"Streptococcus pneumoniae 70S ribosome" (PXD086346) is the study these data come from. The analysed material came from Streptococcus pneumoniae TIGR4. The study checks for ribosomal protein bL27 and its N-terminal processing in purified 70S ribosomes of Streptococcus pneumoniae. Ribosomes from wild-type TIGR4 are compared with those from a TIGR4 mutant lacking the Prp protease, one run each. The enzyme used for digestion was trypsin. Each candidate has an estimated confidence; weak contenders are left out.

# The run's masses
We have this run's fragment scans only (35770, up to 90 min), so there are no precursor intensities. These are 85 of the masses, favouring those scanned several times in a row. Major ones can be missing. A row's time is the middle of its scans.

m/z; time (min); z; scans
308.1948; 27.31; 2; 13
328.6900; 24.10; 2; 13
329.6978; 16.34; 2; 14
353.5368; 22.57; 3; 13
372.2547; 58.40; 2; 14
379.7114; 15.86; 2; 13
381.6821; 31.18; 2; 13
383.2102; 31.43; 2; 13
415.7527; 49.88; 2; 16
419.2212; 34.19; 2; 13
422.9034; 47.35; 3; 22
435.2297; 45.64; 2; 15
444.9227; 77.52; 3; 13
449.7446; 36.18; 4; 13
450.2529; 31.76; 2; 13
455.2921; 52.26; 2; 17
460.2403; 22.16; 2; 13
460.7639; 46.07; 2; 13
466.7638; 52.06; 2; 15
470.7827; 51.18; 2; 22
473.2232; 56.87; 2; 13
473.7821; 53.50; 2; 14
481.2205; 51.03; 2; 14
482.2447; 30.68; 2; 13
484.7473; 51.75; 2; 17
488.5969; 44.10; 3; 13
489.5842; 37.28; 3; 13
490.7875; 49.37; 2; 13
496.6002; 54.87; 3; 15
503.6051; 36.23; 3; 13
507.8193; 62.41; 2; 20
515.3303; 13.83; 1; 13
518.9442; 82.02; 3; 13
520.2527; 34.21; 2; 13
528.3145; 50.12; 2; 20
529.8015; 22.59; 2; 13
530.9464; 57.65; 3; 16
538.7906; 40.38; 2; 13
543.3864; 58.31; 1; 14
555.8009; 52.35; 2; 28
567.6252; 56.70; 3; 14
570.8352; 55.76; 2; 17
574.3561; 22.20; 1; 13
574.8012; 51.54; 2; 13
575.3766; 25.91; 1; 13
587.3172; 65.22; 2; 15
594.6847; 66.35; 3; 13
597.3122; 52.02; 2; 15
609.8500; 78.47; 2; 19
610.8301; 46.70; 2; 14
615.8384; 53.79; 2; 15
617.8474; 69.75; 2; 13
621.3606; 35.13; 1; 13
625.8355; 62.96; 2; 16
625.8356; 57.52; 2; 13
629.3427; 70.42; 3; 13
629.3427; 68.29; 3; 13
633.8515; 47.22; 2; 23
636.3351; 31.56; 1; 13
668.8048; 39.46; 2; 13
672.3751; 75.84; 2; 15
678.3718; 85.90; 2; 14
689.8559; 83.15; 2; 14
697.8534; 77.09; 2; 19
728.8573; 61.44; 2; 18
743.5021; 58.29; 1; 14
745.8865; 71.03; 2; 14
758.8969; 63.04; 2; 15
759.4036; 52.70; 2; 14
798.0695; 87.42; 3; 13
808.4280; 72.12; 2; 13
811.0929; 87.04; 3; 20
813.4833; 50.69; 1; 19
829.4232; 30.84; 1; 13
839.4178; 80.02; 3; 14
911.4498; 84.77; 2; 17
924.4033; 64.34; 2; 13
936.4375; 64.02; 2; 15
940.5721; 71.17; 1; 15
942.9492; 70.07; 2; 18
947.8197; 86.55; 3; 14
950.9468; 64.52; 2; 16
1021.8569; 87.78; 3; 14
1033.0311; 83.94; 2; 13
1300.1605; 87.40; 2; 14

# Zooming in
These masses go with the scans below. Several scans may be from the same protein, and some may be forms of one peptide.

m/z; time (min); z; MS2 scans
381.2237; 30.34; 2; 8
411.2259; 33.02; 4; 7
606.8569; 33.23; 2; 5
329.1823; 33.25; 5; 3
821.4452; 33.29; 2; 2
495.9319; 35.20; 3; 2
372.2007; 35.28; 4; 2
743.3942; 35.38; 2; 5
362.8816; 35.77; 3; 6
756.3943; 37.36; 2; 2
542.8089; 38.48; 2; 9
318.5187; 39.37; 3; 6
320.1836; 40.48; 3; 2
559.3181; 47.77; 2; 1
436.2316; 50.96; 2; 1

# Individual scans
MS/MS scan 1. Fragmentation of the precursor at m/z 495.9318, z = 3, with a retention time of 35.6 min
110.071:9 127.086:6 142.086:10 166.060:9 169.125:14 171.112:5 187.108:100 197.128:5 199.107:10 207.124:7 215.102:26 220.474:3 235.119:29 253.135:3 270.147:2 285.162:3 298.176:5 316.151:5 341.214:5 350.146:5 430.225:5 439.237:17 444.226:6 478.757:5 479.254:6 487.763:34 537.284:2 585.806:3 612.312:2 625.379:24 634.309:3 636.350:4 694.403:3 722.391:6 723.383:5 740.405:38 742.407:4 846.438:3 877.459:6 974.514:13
Assigned peaks:
mz,ion
341.214,y3
171.112,y3^2
625.379,y6
740.405,y7
877.459,y8
439.237,y8^2
974.514,y9
487.763,y9^2
636.350,y12^2
215.102,b2
316.151,b3
723.383,y7-17
479.254,y9-17^2
187.108,a2
197.128,internal PV
199.107,internal TP
207.124,internal PH-28
235.119,internal PH
298.176,internal VTP
350.146,internal PHN(+0.98)
634.309,internal PHN(+0.98)GAR
110.071,immonium H
Sequence: DVTPVPHN(+0.98)GARPPK - near certain
Source protein: Small ribosomal subunit protein uS11 (rpsK, P66359)

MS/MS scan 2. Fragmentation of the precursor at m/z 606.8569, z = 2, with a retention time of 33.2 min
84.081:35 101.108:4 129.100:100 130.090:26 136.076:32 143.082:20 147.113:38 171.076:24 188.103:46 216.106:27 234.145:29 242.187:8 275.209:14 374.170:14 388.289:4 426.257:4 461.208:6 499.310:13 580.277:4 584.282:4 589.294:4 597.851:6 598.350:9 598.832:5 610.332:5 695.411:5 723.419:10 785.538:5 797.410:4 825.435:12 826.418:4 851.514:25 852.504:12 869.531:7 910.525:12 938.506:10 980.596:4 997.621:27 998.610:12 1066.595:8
Assigned peaks:
mz,ion
147.113,y1
275.209,y2
388.289,y3
785.538,y6
997.621,y8
499.310,y8^2
584.282,b5
825.435,b7
938.506,b8
1066.595,b9
980.596,y8-17
188.103,a2
597.851,precursor-18^2
598.350,precursor-17^2
610.332,internal PDRLQ
723.419,internal PDRLQL
84.081,immonium K-17
101.108,immonium K
Sequence: NTPDRLQLKK - near certain
Source protein: Large ribosomal subunit protein bL33C (rpmG3, P61360)

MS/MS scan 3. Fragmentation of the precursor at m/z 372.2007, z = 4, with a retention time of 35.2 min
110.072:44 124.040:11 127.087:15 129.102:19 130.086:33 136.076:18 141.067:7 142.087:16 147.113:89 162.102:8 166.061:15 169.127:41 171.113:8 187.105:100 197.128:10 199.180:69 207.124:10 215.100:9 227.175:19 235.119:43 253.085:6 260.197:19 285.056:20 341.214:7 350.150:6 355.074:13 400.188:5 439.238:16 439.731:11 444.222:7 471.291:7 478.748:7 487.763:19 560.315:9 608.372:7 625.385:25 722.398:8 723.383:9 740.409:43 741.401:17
Same neutral mass as scan 1, at another charge and at about the same time. Shared peaks include that scan's b2, y3, y3^2, y6, y7, y8^2 and y9^2.
Assigned peaks:
mz,ion
147.113,y1
341.214,y3
171.113,y3^2
625.385,y6
740.409,y7
439.238,y8^2
487.763,y9^2
215.100,b2
129.102,y1-18
130.086,y1-17
723.383,y7-17
187.105,a2
197.128,internal PV
207.124,internal PH-28
235.119,internal PH
110.072,immonium H
Sequence: DVTPVPHN(+0.98)GARPPK - near certain
Source protein: Small ribosomal subunit protein uS11 (rpsK, P66359)

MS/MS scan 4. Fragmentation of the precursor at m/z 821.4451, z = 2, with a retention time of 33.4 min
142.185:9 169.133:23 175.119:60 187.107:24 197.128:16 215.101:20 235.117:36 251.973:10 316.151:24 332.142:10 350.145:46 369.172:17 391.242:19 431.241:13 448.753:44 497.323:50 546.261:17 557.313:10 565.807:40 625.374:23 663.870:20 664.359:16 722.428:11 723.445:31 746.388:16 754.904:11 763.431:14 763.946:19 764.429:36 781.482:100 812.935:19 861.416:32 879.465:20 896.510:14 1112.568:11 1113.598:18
Relative to scan 3, this peptide measures about 156.10 Da heavier. Recurring here: that scan's b2. Moved by the same mass, divided by the ion's charge: that scan's y3 to 497.323 (y4 here), y6 to 781.482 (y7 here), y7 to 896.510 (y8 here), y9^2 to 565.807 (y10^2 here).
Assigned peaks:
mz,ion
175.119,y1
497.323,y4
781.482,y7
391.242,y7^2
896.510,y8
448.753,y8^2
565.807,y10^2
663.870,y12^2
763.946,y14^2
215.101,b2
316.151,b3
746.388,b7
861.416,b8
879.465,y8-17
1113.598,y10-17
187.107,a2
812.935,precursor-17^2
169.133,internal PV-28
197.128,internal PV
235.117,internal PH
350.145,internal PHN(+0.98)
431.241,internal PVPH
Sequence: DVTPVPHN(+0.98)GARPPKR - near certain
Source protein: Small ribosomal subunit protein uS11 (rpsK, P66359)

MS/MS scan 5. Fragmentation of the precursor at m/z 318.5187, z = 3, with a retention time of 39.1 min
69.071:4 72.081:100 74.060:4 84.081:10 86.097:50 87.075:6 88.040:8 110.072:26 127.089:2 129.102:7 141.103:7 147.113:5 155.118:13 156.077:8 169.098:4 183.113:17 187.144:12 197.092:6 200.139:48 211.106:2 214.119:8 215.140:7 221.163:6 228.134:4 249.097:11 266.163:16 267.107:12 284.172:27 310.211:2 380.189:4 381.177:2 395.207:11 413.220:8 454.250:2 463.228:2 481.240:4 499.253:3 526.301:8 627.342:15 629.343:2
Assigned peaks:
mz,ion
147.113,y1
74.060,y1^2
284.172,y2
413.220,y3
526.301,y4
627.342,y5
214.119,b2
129.102,y1-18
266.163,y2-18
395.207,y3-18
197.092,b2-17
187.144,internal IT-28
200.139,internal NI-28
215.140,internal IT
228.134,internal NI
249.097,internal EH-18
267.107,internal EH
481.240,internal TLEH
72.081,immonium V
84.081,immonium K-17
86.097,immonium L/I
110.072,immonium H
Sequence: VNITLEHK - near certain
Source protein: Large ribosomal subunit protein bL33C (rpmG3, P61360)

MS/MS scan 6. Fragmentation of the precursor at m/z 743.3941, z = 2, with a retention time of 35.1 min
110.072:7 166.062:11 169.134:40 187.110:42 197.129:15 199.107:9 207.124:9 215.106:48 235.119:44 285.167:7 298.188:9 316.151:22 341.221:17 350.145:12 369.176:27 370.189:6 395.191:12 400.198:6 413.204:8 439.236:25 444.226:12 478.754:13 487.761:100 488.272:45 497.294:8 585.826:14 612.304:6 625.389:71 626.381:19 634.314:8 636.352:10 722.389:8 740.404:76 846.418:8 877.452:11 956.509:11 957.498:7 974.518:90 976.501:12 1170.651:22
The same neutral mass as scan 3, in a different charge state and at about the same time. Shared peaks include that scan's b2, y3, y6, y7, y8^2 and y9^2.
Assigned peaks:
mz,ion
341.221,y3
625.389,y6
740.404,y7
877.452,y8
439.236,y8^2
974.518,y9
487.761,y9^2
1170.651,y11
585.826,y11^2
636.352,y12^2
215.106,b2
316.151,b3
413.204,b4
957.498,y9-17
395.191,b4-18
187.110,a2
169.134,internal PV-28
197.129,internal PV
199.107,internal TP
207.124,internal PH-28
235.119,internal PH
285.167,internal GAR
350.145,internal PHN(+0.98)
400.198,internal N(+0.98)GAR
110.072,immonium H
Sequence: DVTPVPHN(+0.98)GARPPK - near certain
Source protein: Small ribosomal subunit protein uS11 (rpsK, P66359)

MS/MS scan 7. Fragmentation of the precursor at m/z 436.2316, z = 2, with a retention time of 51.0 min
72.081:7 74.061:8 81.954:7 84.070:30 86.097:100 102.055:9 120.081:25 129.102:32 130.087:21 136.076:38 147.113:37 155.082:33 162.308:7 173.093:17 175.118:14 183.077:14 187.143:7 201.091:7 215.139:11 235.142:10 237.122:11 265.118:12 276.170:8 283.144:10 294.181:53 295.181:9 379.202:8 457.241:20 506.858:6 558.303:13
Assigned peaks: none made
Sequence: none found

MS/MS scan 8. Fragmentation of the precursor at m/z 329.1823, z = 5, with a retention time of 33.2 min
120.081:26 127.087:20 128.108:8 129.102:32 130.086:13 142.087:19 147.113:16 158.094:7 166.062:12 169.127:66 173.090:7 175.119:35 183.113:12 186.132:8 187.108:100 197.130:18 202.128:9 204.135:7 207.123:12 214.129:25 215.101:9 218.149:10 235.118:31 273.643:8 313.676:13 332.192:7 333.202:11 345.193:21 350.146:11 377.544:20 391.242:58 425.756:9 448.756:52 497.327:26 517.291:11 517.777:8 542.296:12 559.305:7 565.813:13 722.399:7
The same neutral mass as scan 4, in a different charge state and at about the same time. Shared peaks include scan 4's b2, y1, y7^2, y8^2 and y10^2.
Assigned peaks:
mz,ion
175.119,y1
391.242,y7^2
448.756,y8^2
517.291,y9^2
345.193,y9^3
565.813,y10^2
377.544,y10^3
215.101,b2
158.094,y1-17
187.108,a2
197.130,internal PV
207.123,internal PH-28
235.118,internal PH
350.146,internal PHN(+0.98)
Sequence: DVTPVPHN(+0.98)GARPPKR - near certain
Source protein: Small ribosomal subunit protein uS11 (rpsK, P66359)

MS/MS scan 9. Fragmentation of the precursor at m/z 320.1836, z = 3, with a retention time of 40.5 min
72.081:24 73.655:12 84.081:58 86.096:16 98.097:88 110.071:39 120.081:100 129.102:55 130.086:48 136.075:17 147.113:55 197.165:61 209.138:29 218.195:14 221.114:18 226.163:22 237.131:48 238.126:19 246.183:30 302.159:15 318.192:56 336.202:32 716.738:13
Assigned peaks:
mz,ion
147.113,y1
246.183,y2
237.131,b2
336.202,b3
129.102,y1-18
130.086,y1-17
318.192,b3-18
209.138,a2
72.081,immonium V
84.081,immonium K-17
110.071,immonium H
120.081,immonium F
Sequence: HVVFTEVK - near certain
Source protein: Large ribosomal subunit protein bL33C (rpmG3, P61360)

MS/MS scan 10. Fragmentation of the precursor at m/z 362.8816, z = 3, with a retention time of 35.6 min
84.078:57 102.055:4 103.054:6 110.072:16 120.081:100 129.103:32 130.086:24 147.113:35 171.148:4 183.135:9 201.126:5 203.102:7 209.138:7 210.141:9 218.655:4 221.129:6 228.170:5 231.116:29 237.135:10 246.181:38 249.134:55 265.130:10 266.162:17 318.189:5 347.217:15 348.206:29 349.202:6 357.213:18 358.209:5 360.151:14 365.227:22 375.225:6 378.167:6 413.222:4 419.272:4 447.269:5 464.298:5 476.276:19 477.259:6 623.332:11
Compared with scan 9, the neutral mass is about 128.09 Da heavier. The peaks in common include that scan's y1 and y2. Moved by the same mass: that scan's b2 to 365.227 (b3 here), b3 to 464.298 (b4 here).
Assigned peaks:
mz,ion
147.113,y1
246.181,y2
375.225,y3
476.276,y4
623.332,y5
266.162,b2
365.227,b3
464.298,b4
129.103,y1-18
130.086,y1-17
228.170,y2-18
249.134,b2-17
347.217,b3-18
348.206,b3-17
447.269,b4-17
357.213,precursor-17^3
209.138,internal HV-28
237.135,internal HV
378.167,internal FTE
102.055,immonium E
110.072,immonium H
120.081,immonium F
Sequence: KHVVFTEVK - near certain
Source protein: Large ribosomal subunit protein bL33C (rpmG3, P61360)

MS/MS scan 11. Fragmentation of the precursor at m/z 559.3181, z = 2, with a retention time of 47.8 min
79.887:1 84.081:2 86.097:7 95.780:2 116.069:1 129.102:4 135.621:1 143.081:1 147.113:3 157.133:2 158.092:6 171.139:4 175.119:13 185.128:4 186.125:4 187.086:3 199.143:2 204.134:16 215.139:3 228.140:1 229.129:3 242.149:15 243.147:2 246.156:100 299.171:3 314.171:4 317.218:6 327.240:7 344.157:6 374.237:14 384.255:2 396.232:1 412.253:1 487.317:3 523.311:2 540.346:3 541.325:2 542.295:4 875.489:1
Assigned peaks: none made
Sequence: unknown

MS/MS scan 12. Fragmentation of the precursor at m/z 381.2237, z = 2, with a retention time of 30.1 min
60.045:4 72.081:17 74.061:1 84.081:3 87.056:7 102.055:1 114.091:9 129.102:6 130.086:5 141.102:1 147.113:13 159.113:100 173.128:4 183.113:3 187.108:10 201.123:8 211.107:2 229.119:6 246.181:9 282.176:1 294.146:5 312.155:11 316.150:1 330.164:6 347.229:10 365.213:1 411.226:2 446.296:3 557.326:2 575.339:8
Assigned peaks:
mz,ion
147.113,y1
246.181,y2
347.229,y3
446.296,y4
575.339,y5
187.108,b2
316.150,b3
129.102,y1-18
130.086,y1-17
557.326,y5-18
60.045,a1
159.113,a2
173.128,internal VT-28
183.113,internal VT-18
201.123,internal VT
211.107,internal VE-18
229.119,internal VE
312.155,internal EVT-18
330.164,internal EVT
72.081,immonium V
74.061,immonium T
84.081,immonium K-17
102.055,immonium E
Sequence: SVEVTVK - near certain
Source protein: Small ribosomal subunit protein uS11 (rpsK, P66359)

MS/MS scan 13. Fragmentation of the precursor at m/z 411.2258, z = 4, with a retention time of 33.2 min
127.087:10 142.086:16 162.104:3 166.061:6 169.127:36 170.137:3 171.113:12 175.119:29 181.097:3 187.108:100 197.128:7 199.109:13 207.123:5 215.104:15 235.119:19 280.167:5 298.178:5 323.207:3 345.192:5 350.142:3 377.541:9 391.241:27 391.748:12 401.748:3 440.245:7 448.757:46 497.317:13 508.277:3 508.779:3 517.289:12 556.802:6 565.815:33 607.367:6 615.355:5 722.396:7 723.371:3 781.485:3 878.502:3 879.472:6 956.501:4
Same neutral mass as scan 8, in a different charge state and at about the same time. Shared peaks include that scan's b2, y1, y7^2, y8^2, y9^2, y9^3, y10^2 and y10^3.
Assigned peaks:
mz,ion
175.119,y1
497.317,y4
781.485,y7
391.241,y7^2
448.757,y8^2
517.289,y9^2
345.192,y9^3
565.815,y10^2
377.541,y10^3
615.355,y11^2
215.104,b2
879.472,y8-17
440.245,y8-17^2
508.779,y9-17^2
187.108,a2
171.113,internal TP-28
181.097,internal TP-18
197.128,internal PV
199.109,internal TP
207.123,internal PH-28
235.119,internal PH
280.167,internal VTP-18
298.178,internal VTP
323.207,internal PPK
Sequence: DVTPVPHN(+0.98)GARPPKR - near certain
Source protein: Small ribosomal subunit protein uS11 (rpsK, P66359)

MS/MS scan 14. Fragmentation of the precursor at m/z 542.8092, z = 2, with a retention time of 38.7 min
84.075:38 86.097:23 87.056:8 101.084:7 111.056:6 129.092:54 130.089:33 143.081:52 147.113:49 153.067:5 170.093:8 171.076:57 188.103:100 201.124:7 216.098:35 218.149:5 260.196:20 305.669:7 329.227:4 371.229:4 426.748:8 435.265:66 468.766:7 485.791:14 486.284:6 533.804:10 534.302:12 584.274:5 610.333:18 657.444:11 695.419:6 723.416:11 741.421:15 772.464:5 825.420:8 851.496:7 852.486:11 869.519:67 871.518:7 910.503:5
Compared with scan 2, the neutral mass is about 128.10 Da lighter. Recurring here: scan 2's b5, b7 and y1. Moved by the same mass, divided by the ion's charge: scan 2's y3 to 260.196 (y2 here), y6 to 657.444 (y5 here), y8 to 869.519 (y7 here), y8^2 to 435.265 (y7^2 here).
Assigned peaks:
mz,ion
147.113,y1
260.196,y2
657.444,y5
329.227,y5^2
772.464,y6
869.519,y7
435.265,y7^2
485.791,y8^2
216.098,b2
584.274,b5
825.420,b7
130.089,y1-17
371.229,y3-17
851.496,y7-18
852.486,y7-17
426.748,y7-17^2
87.056,a1
188.103,a2
533.804,precursor-18^2
534.302,precursor-17^2
610.333,internal PDRLQ
723.416,internal PDRLQL
86.097,immonium L/I
Sequence: NTPDRLQLK - near certain
Source protein: Large ribosomal subunit protein bL33C (rpmG3, P61360)

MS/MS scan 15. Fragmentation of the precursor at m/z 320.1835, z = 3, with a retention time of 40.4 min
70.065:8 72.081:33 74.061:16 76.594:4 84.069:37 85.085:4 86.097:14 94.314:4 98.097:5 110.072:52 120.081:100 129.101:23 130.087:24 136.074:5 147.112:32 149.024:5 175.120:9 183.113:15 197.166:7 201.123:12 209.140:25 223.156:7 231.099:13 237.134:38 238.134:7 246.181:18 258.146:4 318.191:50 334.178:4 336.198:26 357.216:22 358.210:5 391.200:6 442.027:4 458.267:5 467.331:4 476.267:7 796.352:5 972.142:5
The same precursor as scan 9 and at about the same time. Shared peaks include that scan's b2, b3, y1 and y2.
Assigned peaks:
mz,ion
147.112,y1
74.061,y1^2
246.181,y2
476.267,y4
237.134,b2
336.198,b3
129.101,y1-18
130.087,y1-17
357.216,y3-18
458.267,y4-18
318.191,b3-18
209.140,a2
231.099,internal TE
72.081,immonium V
110.072,immonium H
120.081,immonium F
Sequence: HVVFTEVK - near certain
Source protein: Large ribosomal subunit protein bL33C (rpmG3, P61360)

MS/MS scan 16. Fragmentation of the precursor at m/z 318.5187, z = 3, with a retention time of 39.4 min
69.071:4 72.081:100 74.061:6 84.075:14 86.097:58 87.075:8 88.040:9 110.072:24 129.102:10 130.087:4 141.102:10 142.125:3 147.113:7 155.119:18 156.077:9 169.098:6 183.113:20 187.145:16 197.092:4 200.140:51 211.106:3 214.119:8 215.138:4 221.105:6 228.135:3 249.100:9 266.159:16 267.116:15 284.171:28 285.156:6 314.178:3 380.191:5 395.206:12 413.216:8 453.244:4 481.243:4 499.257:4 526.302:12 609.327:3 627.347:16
Same precursor as scan 5 and at about the same time. The peaks in common include that scan's b2, y1, y1^2, y2, y3, y4 and y5.
Assigned peaks:
mz,ion
147.113,y1
74.061,y1^2
284.171,y2
413.216,y3
526.302,y4
627.347,y5
314.178,y5^2
214.119,b2
129.102,y1-18
130.087,y1-17
395.206,y3-18
609.327,y5-18
197.092,b2-17
187.145,internal IT-28
200.140,internal NI-28
215.138,internal IT
228.135,internal NI
380.191,internal LEH
481.243,internal TLEH
72.081,immonium V
86.097,immonium L/I
110.072,immonium H
Sequence: VNITLEHK - near certain
Source protein: Large ribosomal subunit protein bL33C (rpmG3, P61360)

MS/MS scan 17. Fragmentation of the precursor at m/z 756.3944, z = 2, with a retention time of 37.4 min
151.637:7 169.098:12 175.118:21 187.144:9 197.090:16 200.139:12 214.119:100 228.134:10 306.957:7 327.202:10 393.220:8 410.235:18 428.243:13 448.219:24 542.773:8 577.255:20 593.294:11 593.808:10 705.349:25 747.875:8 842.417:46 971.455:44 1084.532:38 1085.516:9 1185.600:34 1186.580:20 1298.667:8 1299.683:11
Relative to scan 5, this peptide measures about 558.24 Da heavier. Shared peaks include that scan's b2. Moved by the same mass: scan 5's y1 to 705.349 (y6 here), y2 to 842.417 (y7 here), y3 to 971.455 (y8 here), y4 to 1084.532 (y9 here), y5 to 1185.600 (y10 here).
Assigned peaks:
mz,ion
175.118,y1
448.219,y4
577.255,y5
705.349,y6
842.417,y7
971.455,y8
1084.532,y9
542.773,y9^2
1185.600,y10
593.294,y10^2
1298.667,y11
214.119,b2
327.202,b3
428.243,b4
197.090,b2-17
410.235,b4-18
747.875,precursor-17^2
200.139,internal NI-28
228.134,internal NI
Sequence: VNITLEHKESGER - near certain
Source protein: Large ribosomal subunit protein bL33C (rpmG3, P61360)

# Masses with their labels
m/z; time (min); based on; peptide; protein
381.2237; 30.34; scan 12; SVEVTVK; rpsK
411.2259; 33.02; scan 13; DVTPVPHN(+0.98)GARPPKR; rpsK
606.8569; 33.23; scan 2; NTPDRLQLKK; rpmG3
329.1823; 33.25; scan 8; DVTPVPHN(+0.98)GARPPKR; rpsK
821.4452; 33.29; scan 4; DVTPVPHN(+0.98)GARPPKR; rpsK
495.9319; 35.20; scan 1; DVTPVPHN(+0.98)GARPPK; rpsK
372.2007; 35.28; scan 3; DVTPVPHN(+0.98)GARPPK; rpsK
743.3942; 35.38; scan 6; DVTPVPHN(+0.98)GARPPK; rpsK
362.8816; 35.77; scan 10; KHVVFTEVK; rpmG3
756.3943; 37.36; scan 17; VNITLEHKESGER; rpmG3
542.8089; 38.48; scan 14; NTPDRLQLK; rpmG3
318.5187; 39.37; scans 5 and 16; VNITLEHK; rpmG3
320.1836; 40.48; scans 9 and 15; HVVFTEVK; rpmG3
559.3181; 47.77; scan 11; not assigned; -
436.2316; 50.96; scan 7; not assigned; -

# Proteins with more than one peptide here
- Scans 1, 3, 4, 6, 8, 12 and 13: 3 peptides of Small ribosomal subunit protein uS11 (rpsK, P66359). These scans cover residues 79-85 and 110-124 of its 127 residues.
- Scans 2, 5, 9, 10, 14, 15, 16 and 17: 6 peptides of Large ribosomal subunit protein bL33C (rpmG3, P61360). These scans cover residues 3-15, 25-34 and 41-49 of its 49 residues.